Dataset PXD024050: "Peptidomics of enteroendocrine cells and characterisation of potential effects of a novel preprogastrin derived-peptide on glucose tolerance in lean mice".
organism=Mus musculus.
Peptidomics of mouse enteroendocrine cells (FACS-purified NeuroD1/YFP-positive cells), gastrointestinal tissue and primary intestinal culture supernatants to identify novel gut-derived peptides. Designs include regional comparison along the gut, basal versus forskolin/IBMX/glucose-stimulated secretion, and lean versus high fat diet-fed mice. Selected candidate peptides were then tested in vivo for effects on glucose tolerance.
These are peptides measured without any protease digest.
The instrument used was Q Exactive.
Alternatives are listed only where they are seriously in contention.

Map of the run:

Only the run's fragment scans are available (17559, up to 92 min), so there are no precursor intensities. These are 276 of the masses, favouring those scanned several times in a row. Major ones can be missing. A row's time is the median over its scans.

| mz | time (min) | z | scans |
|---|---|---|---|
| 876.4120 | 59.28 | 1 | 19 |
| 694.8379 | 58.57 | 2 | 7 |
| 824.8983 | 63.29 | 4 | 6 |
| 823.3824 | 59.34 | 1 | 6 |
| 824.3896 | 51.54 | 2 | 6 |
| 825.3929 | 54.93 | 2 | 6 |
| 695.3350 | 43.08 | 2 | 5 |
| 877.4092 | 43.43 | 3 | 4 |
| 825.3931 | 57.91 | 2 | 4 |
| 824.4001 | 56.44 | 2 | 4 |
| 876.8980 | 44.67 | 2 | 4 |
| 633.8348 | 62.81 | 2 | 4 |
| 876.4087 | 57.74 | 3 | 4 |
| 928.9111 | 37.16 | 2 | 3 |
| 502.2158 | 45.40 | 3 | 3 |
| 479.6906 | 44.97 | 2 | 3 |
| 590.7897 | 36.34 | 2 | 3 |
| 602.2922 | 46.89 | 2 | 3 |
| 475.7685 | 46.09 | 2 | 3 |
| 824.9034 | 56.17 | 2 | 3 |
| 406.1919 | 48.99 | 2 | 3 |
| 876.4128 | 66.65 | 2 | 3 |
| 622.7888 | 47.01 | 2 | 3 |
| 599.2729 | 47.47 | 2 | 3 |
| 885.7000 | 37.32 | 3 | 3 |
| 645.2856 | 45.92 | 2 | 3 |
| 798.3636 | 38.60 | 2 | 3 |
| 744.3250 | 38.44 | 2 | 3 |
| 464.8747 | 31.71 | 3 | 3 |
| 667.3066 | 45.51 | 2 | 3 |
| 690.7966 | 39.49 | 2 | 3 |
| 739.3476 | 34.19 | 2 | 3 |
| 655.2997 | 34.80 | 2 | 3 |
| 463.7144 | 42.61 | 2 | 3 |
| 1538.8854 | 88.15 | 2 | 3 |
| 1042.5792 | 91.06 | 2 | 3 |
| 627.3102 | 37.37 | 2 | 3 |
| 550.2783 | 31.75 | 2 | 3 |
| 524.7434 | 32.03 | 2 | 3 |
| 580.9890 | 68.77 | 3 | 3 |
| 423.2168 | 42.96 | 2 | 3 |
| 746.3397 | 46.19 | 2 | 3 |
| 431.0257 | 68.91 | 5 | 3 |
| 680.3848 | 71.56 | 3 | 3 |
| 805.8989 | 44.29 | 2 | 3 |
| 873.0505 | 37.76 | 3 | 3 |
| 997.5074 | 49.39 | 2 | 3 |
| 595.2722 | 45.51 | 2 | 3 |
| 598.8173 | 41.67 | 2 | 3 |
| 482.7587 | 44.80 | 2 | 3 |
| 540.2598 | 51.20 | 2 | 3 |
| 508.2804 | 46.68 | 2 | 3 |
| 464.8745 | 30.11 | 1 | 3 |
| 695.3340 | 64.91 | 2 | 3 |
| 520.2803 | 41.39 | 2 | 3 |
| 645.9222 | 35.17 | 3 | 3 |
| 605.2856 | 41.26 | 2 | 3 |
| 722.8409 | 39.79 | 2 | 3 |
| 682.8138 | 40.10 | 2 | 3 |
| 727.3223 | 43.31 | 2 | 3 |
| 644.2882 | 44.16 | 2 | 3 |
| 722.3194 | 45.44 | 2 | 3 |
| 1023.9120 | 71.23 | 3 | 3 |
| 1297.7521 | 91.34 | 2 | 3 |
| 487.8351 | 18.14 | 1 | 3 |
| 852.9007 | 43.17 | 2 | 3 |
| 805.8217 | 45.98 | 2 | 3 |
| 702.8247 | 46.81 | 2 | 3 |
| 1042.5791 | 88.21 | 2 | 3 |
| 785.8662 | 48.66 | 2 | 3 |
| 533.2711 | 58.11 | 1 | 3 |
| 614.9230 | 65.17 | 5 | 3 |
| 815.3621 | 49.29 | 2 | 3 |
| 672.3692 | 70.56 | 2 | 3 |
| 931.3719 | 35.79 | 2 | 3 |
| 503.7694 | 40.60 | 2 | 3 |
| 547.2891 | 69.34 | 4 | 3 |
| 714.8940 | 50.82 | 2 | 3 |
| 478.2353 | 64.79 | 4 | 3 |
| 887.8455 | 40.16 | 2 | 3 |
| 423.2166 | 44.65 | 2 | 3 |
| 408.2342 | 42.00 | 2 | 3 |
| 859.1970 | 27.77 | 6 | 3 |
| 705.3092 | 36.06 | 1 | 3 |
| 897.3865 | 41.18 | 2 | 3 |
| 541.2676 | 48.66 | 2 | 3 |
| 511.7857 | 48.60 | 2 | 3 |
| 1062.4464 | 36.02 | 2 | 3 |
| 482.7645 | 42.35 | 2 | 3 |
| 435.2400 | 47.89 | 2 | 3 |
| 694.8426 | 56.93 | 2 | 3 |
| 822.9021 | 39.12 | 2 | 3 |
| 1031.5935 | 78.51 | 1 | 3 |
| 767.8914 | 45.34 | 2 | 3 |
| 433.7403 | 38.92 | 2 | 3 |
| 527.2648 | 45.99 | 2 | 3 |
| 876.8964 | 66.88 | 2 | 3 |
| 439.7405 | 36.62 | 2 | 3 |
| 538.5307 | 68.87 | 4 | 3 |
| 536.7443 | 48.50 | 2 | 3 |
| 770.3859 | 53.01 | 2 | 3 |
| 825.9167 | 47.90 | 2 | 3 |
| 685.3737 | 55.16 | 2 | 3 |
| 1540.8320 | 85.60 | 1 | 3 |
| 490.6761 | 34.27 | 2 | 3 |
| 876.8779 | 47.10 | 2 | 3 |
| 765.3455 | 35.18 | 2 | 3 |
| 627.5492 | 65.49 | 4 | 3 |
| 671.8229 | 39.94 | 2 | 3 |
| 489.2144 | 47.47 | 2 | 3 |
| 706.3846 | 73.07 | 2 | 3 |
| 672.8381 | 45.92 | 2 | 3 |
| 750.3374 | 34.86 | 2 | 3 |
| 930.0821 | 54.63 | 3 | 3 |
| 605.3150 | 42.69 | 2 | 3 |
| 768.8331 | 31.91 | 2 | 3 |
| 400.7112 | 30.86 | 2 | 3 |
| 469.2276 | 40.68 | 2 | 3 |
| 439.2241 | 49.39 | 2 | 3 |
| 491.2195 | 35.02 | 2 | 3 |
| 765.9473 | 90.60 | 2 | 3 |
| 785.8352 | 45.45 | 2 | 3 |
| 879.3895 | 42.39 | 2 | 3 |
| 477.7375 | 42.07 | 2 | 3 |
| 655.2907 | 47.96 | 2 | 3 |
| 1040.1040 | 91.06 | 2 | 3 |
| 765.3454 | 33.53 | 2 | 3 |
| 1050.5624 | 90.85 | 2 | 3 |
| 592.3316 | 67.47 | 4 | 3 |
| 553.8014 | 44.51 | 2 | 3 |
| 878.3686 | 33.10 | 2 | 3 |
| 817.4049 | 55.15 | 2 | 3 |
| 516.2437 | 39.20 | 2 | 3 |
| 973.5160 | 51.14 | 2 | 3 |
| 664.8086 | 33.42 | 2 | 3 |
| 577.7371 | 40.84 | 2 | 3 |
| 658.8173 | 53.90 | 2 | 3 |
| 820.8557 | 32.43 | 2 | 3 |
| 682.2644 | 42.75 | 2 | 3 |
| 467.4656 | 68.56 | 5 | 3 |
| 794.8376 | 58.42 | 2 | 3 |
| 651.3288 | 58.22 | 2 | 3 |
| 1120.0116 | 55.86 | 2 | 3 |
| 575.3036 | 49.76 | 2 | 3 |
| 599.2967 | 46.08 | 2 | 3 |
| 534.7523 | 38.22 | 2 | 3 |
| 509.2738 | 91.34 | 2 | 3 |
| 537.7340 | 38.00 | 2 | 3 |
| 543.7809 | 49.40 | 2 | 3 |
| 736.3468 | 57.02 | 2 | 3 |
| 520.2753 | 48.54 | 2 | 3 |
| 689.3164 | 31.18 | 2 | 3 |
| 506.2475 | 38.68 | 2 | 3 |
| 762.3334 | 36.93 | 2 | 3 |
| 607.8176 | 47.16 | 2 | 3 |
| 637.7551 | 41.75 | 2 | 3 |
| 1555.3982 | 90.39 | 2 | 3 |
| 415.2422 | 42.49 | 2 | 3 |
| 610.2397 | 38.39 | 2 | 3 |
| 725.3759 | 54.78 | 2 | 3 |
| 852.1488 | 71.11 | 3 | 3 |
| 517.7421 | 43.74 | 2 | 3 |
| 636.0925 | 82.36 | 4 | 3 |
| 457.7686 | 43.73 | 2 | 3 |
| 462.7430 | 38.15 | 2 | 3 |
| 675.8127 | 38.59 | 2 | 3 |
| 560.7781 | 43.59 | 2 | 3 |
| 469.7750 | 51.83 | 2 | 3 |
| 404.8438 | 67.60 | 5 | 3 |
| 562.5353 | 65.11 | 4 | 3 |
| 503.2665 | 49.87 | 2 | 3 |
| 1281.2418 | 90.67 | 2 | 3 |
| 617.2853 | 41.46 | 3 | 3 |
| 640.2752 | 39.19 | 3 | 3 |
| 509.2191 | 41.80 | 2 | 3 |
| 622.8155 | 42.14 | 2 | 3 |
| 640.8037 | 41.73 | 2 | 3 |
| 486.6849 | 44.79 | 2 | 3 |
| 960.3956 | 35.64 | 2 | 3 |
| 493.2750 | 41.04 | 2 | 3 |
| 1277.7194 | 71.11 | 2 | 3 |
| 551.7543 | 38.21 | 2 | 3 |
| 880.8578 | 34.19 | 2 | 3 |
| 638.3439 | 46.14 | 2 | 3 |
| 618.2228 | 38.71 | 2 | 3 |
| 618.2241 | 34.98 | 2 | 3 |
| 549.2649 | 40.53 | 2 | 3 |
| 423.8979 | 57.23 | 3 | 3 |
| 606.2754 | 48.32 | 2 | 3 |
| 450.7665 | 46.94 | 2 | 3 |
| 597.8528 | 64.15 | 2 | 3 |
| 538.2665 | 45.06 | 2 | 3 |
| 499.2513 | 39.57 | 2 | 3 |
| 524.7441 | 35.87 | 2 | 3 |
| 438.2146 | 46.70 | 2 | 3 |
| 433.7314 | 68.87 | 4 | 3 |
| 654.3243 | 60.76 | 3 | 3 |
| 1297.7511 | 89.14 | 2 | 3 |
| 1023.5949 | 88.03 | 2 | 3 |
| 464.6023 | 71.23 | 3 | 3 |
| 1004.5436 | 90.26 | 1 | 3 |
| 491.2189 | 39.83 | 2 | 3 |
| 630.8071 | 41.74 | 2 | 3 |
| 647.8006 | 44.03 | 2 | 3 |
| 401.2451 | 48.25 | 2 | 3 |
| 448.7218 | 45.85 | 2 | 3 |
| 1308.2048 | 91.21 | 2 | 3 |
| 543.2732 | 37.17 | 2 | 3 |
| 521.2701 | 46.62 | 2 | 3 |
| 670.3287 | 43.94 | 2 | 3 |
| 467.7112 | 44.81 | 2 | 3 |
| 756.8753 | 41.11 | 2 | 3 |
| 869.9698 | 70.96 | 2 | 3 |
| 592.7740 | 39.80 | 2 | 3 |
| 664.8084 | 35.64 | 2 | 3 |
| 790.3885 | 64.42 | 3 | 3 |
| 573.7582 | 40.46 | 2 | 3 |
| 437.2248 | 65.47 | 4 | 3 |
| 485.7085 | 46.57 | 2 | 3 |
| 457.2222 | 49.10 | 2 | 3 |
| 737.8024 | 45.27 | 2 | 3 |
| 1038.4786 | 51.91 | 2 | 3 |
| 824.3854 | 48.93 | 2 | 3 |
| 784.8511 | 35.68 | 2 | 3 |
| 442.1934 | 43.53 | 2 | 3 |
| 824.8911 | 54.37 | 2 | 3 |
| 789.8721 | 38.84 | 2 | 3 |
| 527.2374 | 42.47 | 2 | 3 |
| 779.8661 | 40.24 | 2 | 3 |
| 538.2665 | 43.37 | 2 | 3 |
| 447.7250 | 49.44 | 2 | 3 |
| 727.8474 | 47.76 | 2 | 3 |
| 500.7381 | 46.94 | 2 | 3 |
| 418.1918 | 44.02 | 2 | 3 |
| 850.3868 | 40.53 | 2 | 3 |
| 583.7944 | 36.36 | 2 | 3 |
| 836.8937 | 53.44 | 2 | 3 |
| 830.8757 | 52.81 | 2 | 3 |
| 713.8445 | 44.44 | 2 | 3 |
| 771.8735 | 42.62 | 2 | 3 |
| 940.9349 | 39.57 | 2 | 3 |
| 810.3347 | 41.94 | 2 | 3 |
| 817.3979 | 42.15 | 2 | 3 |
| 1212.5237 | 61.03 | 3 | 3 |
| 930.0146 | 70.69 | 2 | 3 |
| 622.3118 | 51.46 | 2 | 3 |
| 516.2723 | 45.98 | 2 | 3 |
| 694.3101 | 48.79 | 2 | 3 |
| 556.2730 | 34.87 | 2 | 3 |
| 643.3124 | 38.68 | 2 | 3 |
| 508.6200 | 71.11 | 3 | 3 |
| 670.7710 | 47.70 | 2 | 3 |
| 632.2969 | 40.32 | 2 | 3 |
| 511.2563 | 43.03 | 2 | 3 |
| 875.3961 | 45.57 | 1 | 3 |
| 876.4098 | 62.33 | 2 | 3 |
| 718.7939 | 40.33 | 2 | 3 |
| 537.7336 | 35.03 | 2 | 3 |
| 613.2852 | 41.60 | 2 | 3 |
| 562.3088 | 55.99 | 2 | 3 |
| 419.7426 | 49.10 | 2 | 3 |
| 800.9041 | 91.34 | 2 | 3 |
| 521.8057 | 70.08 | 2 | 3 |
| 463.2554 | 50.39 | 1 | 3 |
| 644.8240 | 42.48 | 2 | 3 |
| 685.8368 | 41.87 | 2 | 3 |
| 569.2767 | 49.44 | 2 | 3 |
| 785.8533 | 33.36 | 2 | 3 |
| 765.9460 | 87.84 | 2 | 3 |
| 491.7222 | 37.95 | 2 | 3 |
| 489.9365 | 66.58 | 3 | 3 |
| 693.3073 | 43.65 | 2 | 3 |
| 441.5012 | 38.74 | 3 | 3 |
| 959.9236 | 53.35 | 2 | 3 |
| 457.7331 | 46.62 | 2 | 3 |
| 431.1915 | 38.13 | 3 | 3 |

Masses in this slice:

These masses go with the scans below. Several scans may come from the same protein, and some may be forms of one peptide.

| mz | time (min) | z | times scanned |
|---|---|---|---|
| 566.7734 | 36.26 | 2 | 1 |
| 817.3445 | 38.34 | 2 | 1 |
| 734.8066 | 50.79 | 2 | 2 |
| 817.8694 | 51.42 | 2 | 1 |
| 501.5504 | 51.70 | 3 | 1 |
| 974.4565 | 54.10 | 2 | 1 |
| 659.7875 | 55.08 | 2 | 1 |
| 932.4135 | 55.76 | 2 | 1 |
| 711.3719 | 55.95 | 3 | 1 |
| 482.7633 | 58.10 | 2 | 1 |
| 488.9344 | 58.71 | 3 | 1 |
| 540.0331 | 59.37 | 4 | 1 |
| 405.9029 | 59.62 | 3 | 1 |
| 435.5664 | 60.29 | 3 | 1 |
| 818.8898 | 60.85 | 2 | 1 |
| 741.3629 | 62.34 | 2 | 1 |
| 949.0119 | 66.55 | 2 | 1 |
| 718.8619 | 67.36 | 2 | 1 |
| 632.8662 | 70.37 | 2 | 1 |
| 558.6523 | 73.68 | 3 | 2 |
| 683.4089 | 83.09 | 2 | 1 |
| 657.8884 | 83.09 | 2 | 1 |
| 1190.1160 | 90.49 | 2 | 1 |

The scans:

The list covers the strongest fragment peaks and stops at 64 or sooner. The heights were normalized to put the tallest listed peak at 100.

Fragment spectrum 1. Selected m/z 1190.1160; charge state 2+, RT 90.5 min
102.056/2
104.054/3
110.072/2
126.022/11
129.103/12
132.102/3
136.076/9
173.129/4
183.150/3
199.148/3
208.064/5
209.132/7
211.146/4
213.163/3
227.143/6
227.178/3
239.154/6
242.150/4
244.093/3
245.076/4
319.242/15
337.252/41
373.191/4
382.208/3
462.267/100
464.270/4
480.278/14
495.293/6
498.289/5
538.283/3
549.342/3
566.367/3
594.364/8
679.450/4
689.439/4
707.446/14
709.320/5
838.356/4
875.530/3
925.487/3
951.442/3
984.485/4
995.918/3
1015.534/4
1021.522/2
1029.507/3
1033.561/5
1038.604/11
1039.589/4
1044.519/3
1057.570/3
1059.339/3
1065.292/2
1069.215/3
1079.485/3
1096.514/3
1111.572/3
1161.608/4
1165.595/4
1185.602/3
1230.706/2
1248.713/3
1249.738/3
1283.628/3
Peak assignments: imm(E) at 102.056, imm(M) at 104.054, y1 at 132.102, imm(Y) at 136.076, b2 at 213.163, y3-H2O at 373.191, a7 at 566.367, b7 at 594.364, a8 at 679.450, b8-H2O at 689.439, b8 at 707.446, b10 at 875.530, b11 at 1038.604, b13-H2O at 1230.706, b13 at 1248.713
Interpretation: LVGPGGLLPAYPIYGYDELQML, very likely, 90%
Source protein: Ubiquitin-associated protein 2 (Ubap2, Q91VX2)

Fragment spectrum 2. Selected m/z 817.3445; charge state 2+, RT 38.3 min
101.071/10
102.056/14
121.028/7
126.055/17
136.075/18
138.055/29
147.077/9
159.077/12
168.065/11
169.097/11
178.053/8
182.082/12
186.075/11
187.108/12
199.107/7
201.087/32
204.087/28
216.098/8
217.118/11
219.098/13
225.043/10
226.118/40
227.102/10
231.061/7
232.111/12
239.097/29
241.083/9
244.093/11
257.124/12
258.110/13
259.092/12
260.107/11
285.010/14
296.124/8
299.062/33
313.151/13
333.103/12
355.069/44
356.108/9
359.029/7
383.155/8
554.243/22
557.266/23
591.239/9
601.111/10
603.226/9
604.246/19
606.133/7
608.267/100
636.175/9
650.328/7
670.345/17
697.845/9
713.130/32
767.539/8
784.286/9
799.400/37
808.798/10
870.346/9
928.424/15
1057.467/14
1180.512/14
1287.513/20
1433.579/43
Peak assignments: imm(Q) at 101.071, imm(E) at 102.056, y2-H2O at 201.087, y2 at 219.098, b5 at 557.266, b6 at 670.345, b7 at 799.400, b8 at 928.424, b9 at 1057.467, b11 at 1287.513
Interpretation: GIRDDIEEEDDQEA, near certain, 99%
Source protein: ATP-dependent RNA helicase DDX42 (Ddx42, Q810A7)

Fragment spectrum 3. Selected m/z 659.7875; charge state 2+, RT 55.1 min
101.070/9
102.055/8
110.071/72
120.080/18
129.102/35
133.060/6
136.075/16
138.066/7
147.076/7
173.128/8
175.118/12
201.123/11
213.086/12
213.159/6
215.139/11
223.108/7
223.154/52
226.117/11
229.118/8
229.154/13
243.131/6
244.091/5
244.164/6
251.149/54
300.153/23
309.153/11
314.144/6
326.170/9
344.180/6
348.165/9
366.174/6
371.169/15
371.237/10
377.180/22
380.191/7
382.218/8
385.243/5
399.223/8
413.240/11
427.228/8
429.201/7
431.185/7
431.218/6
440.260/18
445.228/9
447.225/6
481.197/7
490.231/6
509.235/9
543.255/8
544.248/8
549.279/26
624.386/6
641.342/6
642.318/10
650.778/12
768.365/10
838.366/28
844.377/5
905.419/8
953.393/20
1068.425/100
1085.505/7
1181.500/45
Peak assignments: imm(H) at 110.071, y1 at 175.118, int(LD-CO) at 201.123, int(TL) at 215.139, a2 at 223.154, int(LD) at 229.118, b2 at 251.149, b3-H2O at 348.165, b3 at 366.174, b4 at 481.197, y4 at 549.279, precursor-H2O(2+) at 650.778, y7 at 838.366, y8 at 953.393, y9 at 1068.425, y10 at 1181.500
Interpretation: HLDDSSDTLC(cam)R, very likely, 90%

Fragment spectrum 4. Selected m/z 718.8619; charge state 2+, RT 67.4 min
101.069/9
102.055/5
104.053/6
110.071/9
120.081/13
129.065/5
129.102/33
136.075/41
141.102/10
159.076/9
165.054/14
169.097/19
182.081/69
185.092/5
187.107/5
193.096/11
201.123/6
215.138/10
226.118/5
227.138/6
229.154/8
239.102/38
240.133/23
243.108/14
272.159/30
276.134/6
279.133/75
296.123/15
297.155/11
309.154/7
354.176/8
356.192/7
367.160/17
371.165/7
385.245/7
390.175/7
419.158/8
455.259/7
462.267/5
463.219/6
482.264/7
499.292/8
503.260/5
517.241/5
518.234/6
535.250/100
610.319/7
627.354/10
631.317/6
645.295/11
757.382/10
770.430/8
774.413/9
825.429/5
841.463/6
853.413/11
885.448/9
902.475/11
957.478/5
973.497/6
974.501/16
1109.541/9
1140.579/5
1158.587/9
Peak assignments: imm(Q) at 101.069, imm(F) at 120.081, int(AG) at 129.065, imm(Y) at 136.075, int(PA-CO) at 141.102, b2 at 159.076, int(PA) at 169.097, y1 at 182.081, int(QP) at 226.118, y2 at 239.102, int(PAA) at 240.133, int(NQ) at 243.108, b3 at 272.159, int(QF) at 276.134, y3 at 296.123, int(QPA) at 297.155, int(PAAGG) at 354.176, int(LNQ) at 356.192, y4 at 367.160, b4 at 385.245, int(NQF) at 390.175, b5-NH3 at 482.264, b5 at 499.292, int(LNQF) at 503.260, int(NQFQ) at 518.234, y6 at 535.250, b6-NH3 at 610.319, b7-NH3 at 757.382, b7 at 774.413, b8-NH3 at 885.448, b8 at 902.475
Interpretation: SAILNQFQPAAGGY, near certain, 99%
Source protein: Polyadenylate-binding protein (Pabpc4, Q6PHQ9)

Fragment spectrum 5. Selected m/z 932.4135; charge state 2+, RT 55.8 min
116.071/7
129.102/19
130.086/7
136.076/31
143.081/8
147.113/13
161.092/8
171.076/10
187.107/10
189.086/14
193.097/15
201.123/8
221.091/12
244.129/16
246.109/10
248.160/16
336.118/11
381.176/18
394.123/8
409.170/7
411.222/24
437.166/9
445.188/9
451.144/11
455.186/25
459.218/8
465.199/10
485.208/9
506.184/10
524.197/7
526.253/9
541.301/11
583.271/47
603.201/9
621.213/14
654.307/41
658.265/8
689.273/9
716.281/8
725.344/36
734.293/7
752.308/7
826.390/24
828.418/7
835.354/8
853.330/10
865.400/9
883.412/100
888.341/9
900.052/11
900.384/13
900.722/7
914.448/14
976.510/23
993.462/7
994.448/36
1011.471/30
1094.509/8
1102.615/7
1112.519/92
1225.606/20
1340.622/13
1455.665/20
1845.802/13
Peak assignments: y1-H2O at 129.102, y1-NH3 at 130.086, imm(Y) at 136.076, int(AA) at 143.081, y1 at 147.113, a2 at 161.092, b2-H2O at 171.076, b2 at 189.086, int(GY-CO) at 193.097, int(GY) at 221.091, int(TAA) at 244.129, b3 at 246.109, y2 at 248.160, int(GYD) at 336.118, a4 at 381.176, int(YDD) at 394.123, b4 at 409.170, y3 at 411.222, int(TGYD) at 437.166, int(DDLT) at 445.188, int(GYDD) at 451.144, b5-H2O at 506.184, b5 at 524.197, y4 at 526.253, y5 at 583.271, b6-H2O at 621.213, y6 at 654.307, y7 at 725.344, b7-H2O at 734.293, b7 at 752.308, y8 at 826.390, y9-H2O at 865.400, y9 at 883.412, y10-H2O at 993.462, y10-NH3 at 994.448, y10 at 1011.471, y11-H2O at 1094.509, y11 at 1112.519, y12 at 1225.606, y13 at 1340.622, y14 at 1455.665
Interpretation: STGYDDLTQGTAAGDYTK, near certain, 99%
Source protein: Ubiquitin-associated protein 2 (Ubap2, Q91VX2)

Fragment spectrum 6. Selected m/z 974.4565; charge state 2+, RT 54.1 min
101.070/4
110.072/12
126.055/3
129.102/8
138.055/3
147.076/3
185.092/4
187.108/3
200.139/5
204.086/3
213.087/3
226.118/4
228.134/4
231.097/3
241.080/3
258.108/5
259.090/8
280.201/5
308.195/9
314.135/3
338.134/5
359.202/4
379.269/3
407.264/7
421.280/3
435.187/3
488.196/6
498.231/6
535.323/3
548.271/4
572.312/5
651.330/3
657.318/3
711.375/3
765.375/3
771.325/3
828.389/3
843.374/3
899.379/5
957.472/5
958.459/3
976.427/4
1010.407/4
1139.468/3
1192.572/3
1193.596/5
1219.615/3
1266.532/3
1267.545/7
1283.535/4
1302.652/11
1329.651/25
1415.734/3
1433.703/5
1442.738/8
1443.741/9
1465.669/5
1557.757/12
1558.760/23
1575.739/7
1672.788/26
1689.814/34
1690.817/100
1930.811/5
Peak assignments: imm(Q) at 101.070, imm(H) at 110.072, a2 at 231.097, b2-H2O at 241.080, b2 at 259.090, int(PPL) at 308.195, b3-H2O at 338.134, int(PPLV) at 407.264, b4-H2O at 435.187, y4 at 498.231, int(PPLVQ) at 535.323, b5-H2O at 548.271, y7 at 771.325, y9 at 899.379, y10-NH3 at 1010.407, y12-NH3 at 1266.532, y15-NH3 at 1575.739, y16-NH3 at 1672.788, y16 at 1689.814
Interpretation: EEPPLVQQQGAGSEHIDN, toss-up, 60%
Source protein: Drebrin-like protein (Dbnl, Q62418), if the peptide is right

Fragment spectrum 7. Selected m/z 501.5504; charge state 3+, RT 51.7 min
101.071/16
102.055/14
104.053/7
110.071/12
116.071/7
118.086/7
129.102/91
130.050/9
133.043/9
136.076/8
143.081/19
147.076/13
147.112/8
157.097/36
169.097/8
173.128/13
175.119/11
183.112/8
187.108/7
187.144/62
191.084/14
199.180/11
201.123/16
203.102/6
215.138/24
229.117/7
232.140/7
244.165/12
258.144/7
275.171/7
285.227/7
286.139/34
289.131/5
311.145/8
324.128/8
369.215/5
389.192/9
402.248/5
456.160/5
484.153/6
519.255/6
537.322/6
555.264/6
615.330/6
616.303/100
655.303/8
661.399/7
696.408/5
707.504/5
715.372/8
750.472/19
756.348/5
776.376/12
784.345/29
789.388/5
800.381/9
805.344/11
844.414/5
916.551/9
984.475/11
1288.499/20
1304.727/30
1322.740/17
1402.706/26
Peak assignments: imm(Q) at 101.071, imm(H) at 110.071, y1-NH3 at 130.050, imm(C(cam)) at 133.043, y1 at 147.076, a2 at 187.144, b2 at 215.138, y2-NH3 at 258.144, y2 at 275.171, y7 at 805.344, y11 at 1288.499
Interpretation: TIADHC(cam)PDSAC(cam)KQ, very likely, 90%
Source protein: Catenin alpha-1 (Ctnna1, P26231)

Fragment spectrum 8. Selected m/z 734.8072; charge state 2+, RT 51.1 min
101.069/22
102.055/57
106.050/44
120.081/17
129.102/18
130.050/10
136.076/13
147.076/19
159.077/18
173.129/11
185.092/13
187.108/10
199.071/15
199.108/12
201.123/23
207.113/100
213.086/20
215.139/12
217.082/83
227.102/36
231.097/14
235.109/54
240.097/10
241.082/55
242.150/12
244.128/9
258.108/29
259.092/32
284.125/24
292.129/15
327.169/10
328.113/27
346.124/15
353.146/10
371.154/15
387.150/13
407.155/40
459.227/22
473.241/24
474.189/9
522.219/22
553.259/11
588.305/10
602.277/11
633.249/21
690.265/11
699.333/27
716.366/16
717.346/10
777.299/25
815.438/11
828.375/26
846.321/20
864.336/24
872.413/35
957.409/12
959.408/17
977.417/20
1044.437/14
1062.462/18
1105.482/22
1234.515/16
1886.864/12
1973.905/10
Peak assignments: imm(Q) at 101.069, imm(E) at 102.055, y1 at 106.050, imm(F) at 120.081, int(SL-CO) at 173.129, int(DP-CO) at 185.092, int(PE-CO) at 199.108, int(SL) at 201.123, a2 at 207.113, int(DP) at 213.086, y2-H2O at 217.082, int(PE) at 227.102, int(EE-CO) at 231.097, b2 at 235.109, int(QE-H2O) at 240.097, int(EE-H2O) at 241.082, int(LQ) at 242.150, int(QE) at 258.108, int(EE) at 259.092, int(PEG) at 284.125, b3 at 292.129, y3-H2O at 346.124, int(PEGS) at 371.154, int(QEE) at 387.150, b4 at 407.155, y4-H2O at 474.189, b6 at 633.249, b7 at 690.265, b8 at 777.299, b9-H2O at 846.321, b9 at 864.336, b10-H2O at 959.408, b10 at 977.417, y10-H2O at 1044.437, y10 at 1062.462, b11 at 1105.482, b12 at 1234.515
Interpretation: SFGDPEGSSLQEES, near certain, 99%
Source protein: Alpha-defensin 9 (Defa9, P50707) (or a close relative)

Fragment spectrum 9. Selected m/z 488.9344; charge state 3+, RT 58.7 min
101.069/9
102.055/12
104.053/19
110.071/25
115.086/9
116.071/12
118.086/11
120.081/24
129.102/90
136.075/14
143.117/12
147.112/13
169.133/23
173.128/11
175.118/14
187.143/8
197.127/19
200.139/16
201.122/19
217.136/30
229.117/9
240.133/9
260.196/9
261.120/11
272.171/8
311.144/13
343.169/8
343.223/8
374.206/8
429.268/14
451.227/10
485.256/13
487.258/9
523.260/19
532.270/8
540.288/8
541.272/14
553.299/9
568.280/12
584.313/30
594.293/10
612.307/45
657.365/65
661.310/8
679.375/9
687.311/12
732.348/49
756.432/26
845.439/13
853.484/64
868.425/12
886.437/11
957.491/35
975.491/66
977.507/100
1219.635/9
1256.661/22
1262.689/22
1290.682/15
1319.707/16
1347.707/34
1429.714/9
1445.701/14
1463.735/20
Peak assignments: imm(E) at 102.055, y1 at 118.086, int(PAA) at 240.133, b3 at 343.169, b5-H2O at 523.260, b5 at 541.272, a6 at 584.313, b6-H2O at 594.293, b6 at 612.307, y7 at 657.365, y8 at 756.432, y9 at 853.484, a13 at 1262.689, b13 at 1290.682, a14 at 1319.707, b14 at 1347.707
Interpretation: GREPTAPVSRPAAGV, near certain, 99%
Source protein: Drebrin-like protein (Dbnl, Q62418)

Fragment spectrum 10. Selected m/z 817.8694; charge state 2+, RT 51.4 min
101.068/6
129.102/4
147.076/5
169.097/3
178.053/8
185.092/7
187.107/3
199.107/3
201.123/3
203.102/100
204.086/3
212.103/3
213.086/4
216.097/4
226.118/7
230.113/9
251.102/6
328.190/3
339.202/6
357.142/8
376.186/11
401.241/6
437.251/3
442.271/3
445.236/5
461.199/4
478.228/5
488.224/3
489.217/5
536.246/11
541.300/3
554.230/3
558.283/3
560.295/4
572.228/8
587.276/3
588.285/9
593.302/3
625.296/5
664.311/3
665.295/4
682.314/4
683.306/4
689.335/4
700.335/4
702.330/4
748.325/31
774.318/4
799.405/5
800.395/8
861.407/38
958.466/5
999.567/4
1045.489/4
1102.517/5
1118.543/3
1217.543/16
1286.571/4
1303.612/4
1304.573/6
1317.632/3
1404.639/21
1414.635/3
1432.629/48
Peak assignments: y2-H2O at 185.092, y2 at 203.102, int(PD) at 213.086, int(SQ) at 216.097, int(QP) at 226.118, a2 at 251.102, int(PSGD) at 357.142, b4 at 536.246, y6-H2O at 572.228, b6 at 748.325, y8 at 774.318, b7 at 861.407, b8 at 958.466, b9 at 1045.489, b10 at 1102.517, b11 at 1217.543, b12-H2O at 1286.571, b12 at 1304.573, a13 at 1404.639, b13-H2O at 1414.635, b13 at 1432.629
Interpretation: DYTRPDLPSGDSQPS, near certain, 99%
Source protein: Polypyrimidine tract-binding protein 1 (Ptbp1, P17225)

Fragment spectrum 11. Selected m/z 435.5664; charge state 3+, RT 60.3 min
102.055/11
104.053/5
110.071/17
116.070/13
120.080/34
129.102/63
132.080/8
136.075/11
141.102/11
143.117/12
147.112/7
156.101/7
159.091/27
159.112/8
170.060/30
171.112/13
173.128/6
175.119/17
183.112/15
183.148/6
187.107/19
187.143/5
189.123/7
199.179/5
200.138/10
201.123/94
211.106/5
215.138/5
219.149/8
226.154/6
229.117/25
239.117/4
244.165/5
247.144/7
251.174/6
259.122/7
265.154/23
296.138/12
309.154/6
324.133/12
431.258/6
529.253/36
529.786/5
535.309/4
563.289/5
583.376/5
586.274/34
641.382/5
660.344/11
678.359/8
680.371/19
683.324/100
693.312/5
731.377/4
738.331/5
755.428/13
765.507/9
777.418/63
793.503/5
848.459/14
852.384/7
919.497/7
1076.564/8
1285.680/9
Peak assignments: imm(E) at 102.055, imm(H) at 110.071, a2 at 201.123, b2-H2O at 211.106, b2 at 229.117, b10(2+) at 529.786, int(PKAHE) at 563.289, int(PPKAHE) at 660.344, y6 at 680.371, y7 at 777.418, y8 at 848.459, y10 at 1076.564
Interpretation: DIEVAPPKAHEV, very likely, 90%
Source protein: Alcohol dehydrogenase 1 (Adh1, P00329)

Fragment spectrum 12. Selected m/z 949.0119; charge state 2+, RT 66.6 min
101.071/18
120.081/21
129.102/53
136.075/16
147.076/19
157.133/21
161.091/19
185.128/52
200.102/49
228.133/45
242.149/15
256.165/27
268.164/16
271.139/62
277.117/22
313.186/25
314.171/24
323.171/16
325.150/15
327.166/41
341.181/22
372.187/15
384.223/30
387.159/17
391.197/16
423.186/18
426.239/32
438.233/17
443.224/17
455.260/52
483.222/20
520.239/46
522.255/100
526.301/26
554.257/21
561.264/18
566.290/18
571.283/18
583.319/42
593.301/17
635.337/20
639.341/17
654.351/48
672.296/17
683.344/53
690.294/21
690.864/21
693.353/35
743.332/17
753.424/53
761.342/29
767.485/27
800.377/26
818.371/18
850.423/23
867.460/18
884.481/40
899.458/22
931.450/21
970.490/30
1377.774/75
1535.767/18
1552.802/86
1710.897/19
Peak assignments: imm(Q) at 101.071, y2 at 161.091, b2 at 200.102, y3-H2O at 256.165, b3 at 271.139, int(ALQ) at 313.186, b4-NH3 at 325.150, int(AVNS) at 372.187, int(QAAL) at 384.223, int(QSGN) at 387.159, b5-NH3 at 438.233, b5 at 455.260, b6-NH3 at 566.290, b6 at 583.319, b7 at 654.351, b8 at 753.424, b9 at 867.460, b16-NH3 at 1535.767, b16 at 1552.802
Interpretation: AQAALQAVNSVQSGNLALAA, very likely, 90%
Source protein: Polypyrimidine tract-binding protein 1 (Ptbp1, P17225)

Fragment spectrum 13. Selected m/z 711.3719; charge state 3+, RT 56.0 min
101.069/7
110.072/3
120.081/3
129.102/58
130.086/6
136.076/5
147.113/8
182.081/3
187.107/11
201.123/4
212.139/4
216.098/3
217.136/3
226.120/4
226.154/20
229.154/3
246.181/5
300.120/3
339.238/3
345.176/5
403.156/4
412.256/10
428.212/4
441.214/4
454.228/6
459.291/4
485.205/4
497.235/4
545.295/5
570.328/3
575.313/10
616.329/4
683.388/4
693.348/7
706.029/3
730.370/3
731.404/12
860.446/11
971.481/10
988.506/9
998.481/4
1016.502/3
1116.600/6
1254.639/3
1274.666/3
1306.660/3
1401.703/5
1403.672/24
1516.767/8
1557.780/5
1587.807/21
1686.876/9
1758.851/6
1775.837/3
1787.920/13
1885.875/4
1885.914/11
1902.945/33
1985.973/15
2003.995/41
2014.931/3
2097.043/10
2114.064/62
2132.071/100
Peak assignments: imm(Q) at 101.069, y1-H2O at 129.102, y1-NH3 at 130.086, y1 at 147.113, int(VS) at 187.107, int(TV) at 201.123, b2-H2O at 212.139, y2-NH3 at 229.154, y2 at 246.181, b3 at 345.176, b4-H2O at 428.212, b5 at 545.295, y5 at 575.313, b6 at 616.329, y13-NH3(2+) at 693.348, b7 at 730.370, y7 at 731.404, y8 at 860.446, y9-NH3 at 971.481, y9 at 988.506, b10-H2O at 998.481, b10 at 1016.502, y10 at 1116.600, b12-H2O at 1254.639, y12 at 1274.666, b13 at 1401.703, y14 at 1516.767, b15 at 1557.780, y15 at 1587.807, y16 at 1686.876, b17 at 1758.851, y17 at 1787.920, y18-NH3 at 1885.914, y18 at 1902.945, b19 at 1985.973, y19 at 2003.995
Interpretation: KTDTVANQGTKQEGVSNQVK, near certain, 99%
Source protein: Ribosome-binding protein 1 (Rrbp1, Q99PL5)

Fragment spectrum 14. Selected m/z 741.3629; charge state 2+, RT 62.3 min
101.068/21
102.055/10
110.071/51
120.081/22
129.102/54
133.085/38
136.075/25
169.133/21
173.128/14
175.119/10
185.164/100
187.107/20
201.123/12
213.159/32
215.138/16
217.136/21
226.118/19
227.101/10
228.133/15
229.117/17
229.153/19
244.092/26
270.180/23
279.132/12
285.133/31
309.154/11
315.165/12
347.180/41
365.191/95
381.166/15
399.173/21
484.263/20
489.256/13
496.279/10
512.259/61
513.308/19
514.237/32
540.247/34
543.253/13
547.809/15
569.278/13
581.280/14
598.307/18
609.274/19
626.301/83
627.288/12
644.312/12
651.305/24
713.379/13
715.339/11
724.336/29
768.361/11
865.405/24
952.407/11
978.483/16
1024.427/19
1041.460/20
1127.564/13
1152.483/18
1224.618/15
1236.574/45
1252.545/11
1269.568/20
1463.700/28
Peak assignments: imm(E) at 102.055, imm(H) at 110.071, a2 at 185.164, b2 at 213.159, y2-H2O at 228.133, y2-NH3 at 229.117, b3 at 270.180, y9-H2O at 952.407, b12 at 1236.574, y12-NH3 at 1252.545, y12 at 1269.568
Interpretation: VIGLEDHVGSNDQV, toss-up, 60%
Source protein: Nidogen-2 (Nid2, O88322), if the peptide is right

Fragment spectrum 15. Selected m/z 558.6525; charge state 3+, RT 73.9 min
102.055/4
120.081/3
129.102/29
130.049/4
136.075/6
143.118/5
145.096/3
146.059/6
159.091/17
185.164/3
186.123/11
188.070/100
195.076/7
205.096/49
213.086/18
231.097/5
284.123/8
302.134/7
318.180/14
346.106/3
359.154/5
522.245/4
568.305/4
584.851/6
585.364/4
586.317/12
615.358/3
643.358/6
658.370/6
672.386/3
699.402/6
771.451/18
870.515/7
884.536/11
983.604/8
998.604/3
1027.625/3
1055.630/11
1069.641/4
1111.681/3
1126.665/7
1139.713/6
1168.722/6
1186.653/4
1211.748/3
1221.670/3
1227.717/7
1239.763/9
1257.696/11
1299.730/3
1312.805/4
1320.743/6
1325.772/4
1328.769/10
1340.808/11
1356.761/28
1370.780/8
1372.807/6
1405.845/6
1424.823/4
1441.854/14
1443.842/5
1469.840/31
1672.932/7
Peak assignments: a1 at 102.055, b1 at 130.049, imm(W) at 159.091, y1 at 205.096, b2-H2O at 213.086, b2 at 231.097, b3-H2O at 284.123, b3 at 302.134, y2 at 318.180, b4 at 359.154, b6-H2O at 568.305, b6 at 586.317, b7 at 699.402, b11 at 1186.653, b12 at 1257.696, a13 at 1328.769, b13 at 1356.761, y12 at 1372.807, a14 at 1441.854, y13 at 1443.842, b14 at 1469.840
Interpretation: (ac)-STAGKVIKC(cam)KAAVLW, near certain, 99%
Source protein: Alcohol dehydrogenase 1 (Adh1, P00329)

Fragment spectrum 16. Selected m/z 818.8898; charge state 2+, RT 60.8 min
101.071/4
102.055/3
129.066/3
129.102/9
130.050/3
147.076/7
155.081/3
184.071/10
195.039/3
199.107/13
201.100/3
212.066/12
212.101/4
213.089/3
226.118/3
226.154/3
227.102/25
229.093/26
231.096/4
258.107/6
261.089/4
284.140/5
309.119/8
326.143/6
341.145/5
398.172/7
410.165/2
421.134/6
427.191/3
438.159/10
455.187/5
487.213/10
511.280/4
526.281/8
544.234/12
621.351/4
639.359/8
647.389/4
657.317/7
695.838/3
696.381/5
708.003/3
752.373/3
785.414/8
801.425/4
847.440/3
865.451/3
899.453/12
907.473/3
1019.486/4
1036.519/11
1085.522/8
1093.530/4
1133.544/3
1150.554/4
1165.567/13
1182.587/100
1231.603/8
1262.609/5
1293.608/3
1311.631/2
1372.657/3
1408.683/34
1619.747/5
Peak assignments: imm(Q) at 101.071, imm(E) at 102.055, y1-H2O at 129.066, y1-NH3 at 130.050, y1 at 147.076, int(GP) at 155.081, int(PE-CO) at 199.107, a2 at 201.100, b2-NH3 at 212.066, int(NP) at 212.101, int(PE) at 227.102, b2 at 229.093, y2-H2O at 258.107, int(PW) at 284.140, b3-NH3 at 309.119, b3 at 326.143, int(NPE) at 341.145, a4 at 427.191, b4-NH3 at 438.159, b4 at 455.187, y4 at 487.213, y5 at 544.234, int(PWNKL) at 639.359, y6 at 657.317, y12-H2O(2+) at 695.838, int(PWNKLG) at 696.381, int(PEPWNK) at 752.373, y7 at 785.414, y8 at 899.453, y9 at 1085.522, b9 at 1093.530, b10-NH3 at 1133.544, b10 at 1150.554, y10-NH3 at 1165.567, y10 at 1182.587, y11-H2O at 1293.608, y11 at 1311.631, y12 at 1408.683
Interpretation: NNPEPWNKLGPNEQ, near certain, 99%
Source protein: Cytochrome c oxidase subunit NDUFA4 (Ndufa4, Q62425)

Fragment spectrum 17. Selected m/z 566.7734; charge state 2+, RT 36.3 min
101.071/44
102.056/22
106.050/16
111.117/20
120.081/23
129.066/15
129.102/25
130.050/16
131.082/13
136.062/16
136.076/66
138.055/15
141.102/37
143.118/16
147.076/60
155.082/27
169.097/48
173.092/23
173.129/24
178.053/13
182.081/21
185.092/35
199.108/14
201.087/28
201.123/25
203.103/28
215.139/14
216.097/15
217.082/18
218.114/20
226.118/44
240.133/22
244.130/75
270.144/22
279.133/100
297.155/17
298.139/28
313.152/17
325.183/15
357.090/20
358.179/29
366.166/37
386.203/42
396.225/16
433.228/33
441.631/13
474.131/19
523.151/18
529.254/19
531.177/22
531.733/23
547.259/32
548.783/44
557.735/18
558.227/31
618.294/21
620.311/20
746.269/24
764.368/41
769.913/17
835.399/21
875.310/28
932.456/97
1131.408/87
Peak assignments: a1 at 102.056, y2-H2O at 129.066, b1 at 130.050, y2 at 147.076, a2 at 173.092, b2 at 201.087, int(AGS) at 216.097, y3 at 218.114, int(PAG) at 226.118, int(APA) at 240.133, a3 at 270.144, int(APAG) at 297.155, b3 at 298.139, int(PAGS) at 313.152, y5 at 386.203, int(PAGSPH) at 547.259, y7 at 620.311, y9 at 764.368, y10 at 835.399, y11 at 932.456
Interpretation: (ac)-SAPAGSPHPAAGA, near certain, 99%
Source protein: SEC24 homolog B, COPII coat complex component (Sec24b, Q80ZX0)

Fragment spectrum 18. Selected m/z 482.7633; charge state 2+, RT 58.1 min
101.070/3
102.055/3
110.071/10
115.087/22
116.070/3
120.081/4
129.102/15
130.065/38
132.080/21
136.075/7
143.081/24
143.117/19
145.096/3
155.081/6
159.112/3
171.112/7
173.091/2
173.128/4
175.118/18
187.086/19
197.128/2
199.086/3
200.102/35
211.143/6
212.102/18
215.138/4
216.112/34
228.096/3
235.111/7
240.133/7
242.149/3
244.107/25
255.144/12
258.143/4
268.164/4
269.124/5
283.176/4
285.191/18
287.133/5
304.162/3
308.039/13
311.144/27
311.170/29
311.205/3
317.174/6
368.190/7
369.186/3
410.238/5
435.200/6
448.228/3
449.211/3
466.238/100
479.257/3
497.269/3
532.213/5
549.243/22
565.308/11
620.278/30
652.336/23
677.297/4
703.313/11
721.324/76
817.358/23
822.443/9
Peak assignments: imm(H) at 110.071, a2 at 115.087, b2 at 143.081, b3 at 200.102, int(GLS-H2O) at 240.133, int(AGL) at 242.149, y2 at 255.144, int(GLS) at 258.143, int(VPN) at 311.170, y3 at 369.186, int(VPNV) at 410.238, y4-H2O at 448.228, y4-NH3 at 449.211, y4 at 466.238, y5 at 565.308, y6 at 652.336, y8 at 822.443
Interpretation: AAGLSVPNVH, near certain, 99%
Source protein: Polypyrimidine tract-binding protein 1 (Ptbp1, P17225)

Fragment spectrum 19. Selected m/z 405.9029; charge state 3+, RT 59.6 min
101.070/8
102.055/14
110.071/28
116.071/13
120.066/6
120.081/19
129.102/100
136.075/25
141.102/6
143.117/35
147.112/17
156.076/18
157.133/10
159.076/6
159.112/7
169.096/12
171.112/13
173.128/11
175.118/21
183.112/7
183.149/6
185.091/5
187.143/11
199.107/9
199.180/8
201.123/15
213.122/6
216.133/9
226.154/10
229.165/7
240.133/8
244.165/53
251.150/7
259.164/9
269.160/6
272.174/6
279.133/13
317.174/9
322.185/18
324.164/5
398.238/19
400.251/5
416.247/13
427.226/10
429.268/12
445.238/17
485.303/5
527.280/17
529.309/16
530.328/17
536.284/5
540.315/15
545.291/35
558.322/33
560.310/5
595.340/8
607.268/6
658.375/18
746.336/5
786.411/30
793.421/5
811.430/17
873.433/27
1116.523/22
Peak assignments: imm(E) at 102.055, y1-H2O at 129.102, y1 at 147.112, b2 at 159.076, y2-H2O at 226.154, y2 at 244.165, b3-H2O at 269.160, y4-H2O at 398.238, int(KSAI) at 400.251, y4 at 416.247, b5-H2O at 427.226, b5 at 445.238, y5-H2O at 527.280, y10(2+) at 529.309, a6 at 530.328, b6-H2O at 540.315, y5 at 545.291, b6 at 558.322, y6 at 658.375
Interpretation: ASKSAILEATPK, near certain, 99%
Source protein: Ribosome-binding protein 1 (Rrbp1, Q99PL5)

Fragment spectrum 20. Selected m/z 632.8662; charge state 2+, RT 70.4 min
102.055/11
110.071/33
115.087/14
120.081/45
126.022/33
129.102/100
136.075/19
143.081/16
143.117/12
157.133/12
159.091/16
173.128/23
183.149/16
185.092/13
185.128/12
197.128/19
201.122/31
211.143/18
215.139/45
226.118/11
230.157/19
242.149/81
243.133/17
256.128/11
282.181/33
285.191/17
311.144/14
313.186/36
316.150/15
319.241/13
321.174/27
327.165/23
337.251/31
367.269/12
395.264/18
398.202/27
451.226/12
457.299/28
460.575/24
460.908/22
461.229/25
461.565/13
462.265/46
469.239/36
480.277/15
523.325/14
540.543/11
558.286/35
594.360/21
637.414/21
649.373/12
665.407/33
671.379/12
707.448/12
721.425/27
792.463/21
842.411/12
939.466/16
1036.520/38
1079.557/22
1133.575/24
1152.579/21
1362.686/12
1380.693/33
Peak assignments: y2-H2O at 143.081, b3 at 242.149, a4 at 285.191, b4 at 313.186, y6 at 461.229, b6 at 523.325, y7 at 558.286, b7 at 594.360, y8 at 671.379, b8 at 707.448
Interpretation: GALAPLAIPSAAAAA, very likely, 90%
Source protein: Polypyrimidine tract-binding protein 1 (Ptbp1, P17225)

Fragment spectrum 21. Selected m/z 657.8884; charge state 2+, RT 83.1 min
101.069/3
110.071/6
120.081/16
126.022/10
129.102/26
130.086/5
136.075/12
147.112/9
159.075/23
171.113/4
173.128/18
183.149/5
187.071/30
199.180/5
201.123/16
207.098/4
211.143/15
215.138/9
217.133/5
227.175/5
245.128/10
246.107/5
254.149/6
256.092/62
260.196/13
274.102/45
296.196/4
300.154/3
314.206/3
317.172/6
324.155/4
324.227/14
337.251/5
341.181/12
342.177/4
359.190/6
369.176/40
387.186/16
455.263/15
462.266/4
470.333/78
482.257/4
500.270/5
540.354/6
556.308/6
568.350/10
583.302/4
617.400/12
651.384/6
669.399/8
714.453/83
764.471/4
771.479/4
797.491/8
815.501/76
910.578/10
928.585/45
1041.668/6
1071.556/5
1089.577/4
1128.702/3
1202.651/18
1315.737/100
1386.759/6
Peak assignments: imm(F) at 120.081, y1-H2O at 129.102, y1-NH3 at 130.086, y1 at 147.112, a2 at 159.075, int(SL-CO) at 173.128, int(PL-CO) at 183.149, b2 at 187.071, int(LL-CO) at 199.180, int(SL) at 201.123, int(PL) at 211.143, int(LT) at 215.138, int(PF-CO) at 217.133, int(LL) at 227.175, int(PF) at 245.128, a3 at 246.107, b3-H2O at 256.092, y2 at 260.196, b3 at 274.102, int(SLL-H2O) at 296.196, int(SLL) at 314.206, int(PLL) at 324.227, a4 at 359.190, b4-H2O at 369.176, b4 at 387.186, int(PFPL) at 455.263, y4 at 470.333, b5-H2O at 482.257, b5 at 500.270, int(PFPLL) at 568.350, b6-H2O at 583.302, y5 at 617.400, y6 at 714.453, y7-H2O at 797.491, y7 at 815.501, y8-H2O at 910.578, y8 at 928.585, y9 at 1041.668, y10 at 1128.702
Interpretation: DASLLTPFPLLK, near certain, 99%
Source protein: Glutathione S-transferase A1 (Gsta1, P13745) (or a close relative)

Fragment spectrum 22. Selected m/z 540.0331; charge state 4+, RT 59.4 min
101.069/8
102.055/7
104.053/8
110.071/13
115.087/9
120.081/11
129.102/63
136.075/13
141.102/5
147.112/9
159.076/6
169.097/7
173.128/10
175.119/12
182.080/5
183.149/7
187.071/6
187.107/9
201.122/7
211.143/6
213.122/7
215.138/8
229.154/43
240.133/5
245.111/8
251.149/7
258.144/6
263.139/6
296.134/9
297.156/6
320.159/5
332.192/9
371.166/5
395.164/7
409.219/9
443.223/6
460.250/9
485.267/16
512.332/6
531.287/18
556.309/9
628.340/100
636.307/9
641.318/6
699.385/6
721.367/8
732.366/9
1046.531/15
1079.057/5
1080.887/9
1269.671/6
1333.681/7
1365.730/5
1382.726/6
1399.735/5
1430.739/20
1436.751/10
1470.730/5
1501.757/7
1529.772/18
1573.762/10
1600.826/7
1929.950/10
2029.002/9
Peak assignments: imm(E) at 102.055, imm(M) at 104.053, y1-H2O at 129.102, y1 at 147.112, b2-NH3 at 211.143, int(APA) at 240.133, y2-NH3 at 258.144, int(PAQ) at 297.156, y3 at 332.192, int(ANQG) at 371.166, y4-NH3 at 443.223, y4 at 460.250, b5 at 485.267, y5 at 531.287, b6 at 556.309, y6 at 628.340, precursor(2+) at 1079.057, y14-NH3 at 1470.730, b15 at 1529.772, y19 at 1929.950, y20 at 2029.002
Interpretation: KVDAAANQGKKSEMAPAQGQK, near certain, 99%
Source protein: Ribosome-binding protein 1 (Rrbp1, Q99PL5)

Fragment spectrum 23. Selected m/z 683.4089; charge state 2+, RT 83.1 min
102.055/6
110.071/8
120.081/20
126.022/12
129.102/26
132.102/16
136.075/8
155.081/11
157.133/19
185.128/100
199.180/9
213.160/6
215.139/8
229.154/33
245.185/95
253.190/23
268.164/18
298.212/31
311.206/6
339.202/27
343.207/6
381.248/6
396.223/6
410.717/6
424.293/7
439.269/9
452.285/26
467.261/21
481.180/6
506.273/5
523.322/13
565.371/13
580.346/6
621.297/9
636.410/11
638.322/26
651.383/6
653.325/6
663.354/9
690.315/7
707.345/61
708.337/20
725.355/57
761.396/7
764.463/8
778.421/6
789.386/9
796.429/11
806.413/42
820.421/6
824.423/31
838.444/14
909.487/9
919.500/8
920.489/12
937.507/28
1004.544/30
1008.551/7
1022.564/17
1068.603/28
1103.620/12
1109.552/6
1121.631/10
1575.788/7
Peak assignments: y1 at 132.102, a2 at 157.133, b2 at 185.128, y2 at 245.185, int(IPG) at 268.164, b3 at 298.212, int(AIPG) at 339.202, int(IPGL) at 381.248, int(PGLAG) at 396.223, a5 at 424.293, b5 at 452.285, int(PGLAGA) at 467.261, b6 at 565.371, b7 at 636.410, b9 at 764.463, b12-H2O at 1004.544, b12 at 1022.564, y12 at 1068.603, b13-H2O at 1103.620, b13 at 1121.631
Interpretation: IAIPGLAGAGNSVLL, near certain, 99%
Source protein: Polypyrimidine tract-binding protein 1 (Ptbp1, P17225)

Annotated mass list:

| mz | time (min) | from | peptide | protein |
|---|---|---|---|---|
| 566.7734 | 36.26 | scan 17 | (ac)-SAPAGSPHPAAGA | Sec24b |
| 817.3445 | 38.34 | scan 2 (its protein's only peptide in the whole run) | GIRDDIEEEDDQEA | Ddx42 (rests on one peptide) |
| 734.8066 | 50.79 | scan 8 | SFGDPEGSSLQEES | Defa9 (or a close relative) |
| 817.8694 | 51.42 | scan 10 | DYTRPDLPSGDSQPS | Ptbp1 |
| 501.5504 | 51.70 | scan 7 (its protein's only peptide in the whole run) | TIADHC(cam)PDSAC(cam)KQ | Ctnna1 (rests on one peptide) |
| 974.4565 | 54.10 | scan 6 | EEPPLVQQQGAGSEHIDN (uncertain) | Dbnl, if the peptide is right |
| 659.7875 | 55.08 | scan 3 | HLDDSSDTLC(cam)R | - |
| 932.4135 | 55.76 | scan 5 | STGYDDLTQGTAAGDYTK | Ubap2 |
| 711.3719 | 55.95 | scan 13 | KTDTVANQGTKQEGVSNQVK | Rrbp1 |
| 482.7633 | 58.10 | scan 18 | AAGLSVPNVH | Ptbp1 |
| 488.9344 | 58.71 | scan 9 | GREPTAPVSRPAAGV | Dbnl |
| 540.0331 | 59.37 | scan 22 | KVDAAANQGKKSEMAPAQGQK | Rrbp1 |
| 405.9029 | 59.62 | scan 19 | ASKSAILEATPK | Rrbp1 |
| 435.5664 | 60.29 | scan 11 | DIEVAPPKAHEV | Adh1 |
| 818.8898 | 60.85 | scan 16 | NNPEPWNKLGPNEQ | Ndufa4 |
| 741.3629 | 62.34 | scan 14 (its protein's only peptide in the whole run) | VIGLEDHVGSNDQV (uncertain) | Nid2, if the peptide is right (rests on one peptide) |
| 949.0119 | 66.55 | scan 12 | AQAALQAVNSVQSGNLALAA | Ptbp1 |
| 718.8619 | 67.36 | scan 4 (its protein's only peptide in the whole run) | SAILNQFQPAAGGY | Pabpc4 (rests on one peptide) |
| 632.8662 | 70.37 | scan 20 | GALAPLAIPSAAAAA | Ptbp1 |
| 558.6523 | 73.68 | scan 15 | (ac)-STAGKVIKC(cam)KAAVLW | Adh1 |
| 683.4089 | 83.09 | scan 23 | IAIPGLAGAGNSVLL | Ptbp1 |
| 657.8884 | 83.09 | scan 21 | DASLLTPFPLLK | Gsta1 (or a close relative) |
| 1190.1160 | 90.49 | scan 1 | LVGPGGLLPAYPIYGYDELQML | Ubap2 |

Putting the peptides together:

- Scans 1 and 5: 2 peptides of Ubiquitin-associated protein 2 (Ubap2, Q91VX2). These scans cover residues 824-845 and 978-995 of its 1132 residues.
- Scans 10, 12, 18, 20 and 23: 5 peptides of Polypyrimidine tract-binding protein 1 (Ptbp1, P17225). These scans cover residues 146-165, 273-287, 321-345 and 350-364 of its 555 residues.
- Scans 11 and 15: 2 peptides of Alcohol dehydrogenase 1 (Adh1, P00329). These scans cover residues 2-16 and 26-37 of its 375 residues.
- Scans 13, 19 and 22: 3 peptides of Ribosome-binding protein 1 (Rrbp1, Q99PL5). These scans cover residues 164-175, 742-761 and 792-812 of its 1605 residues.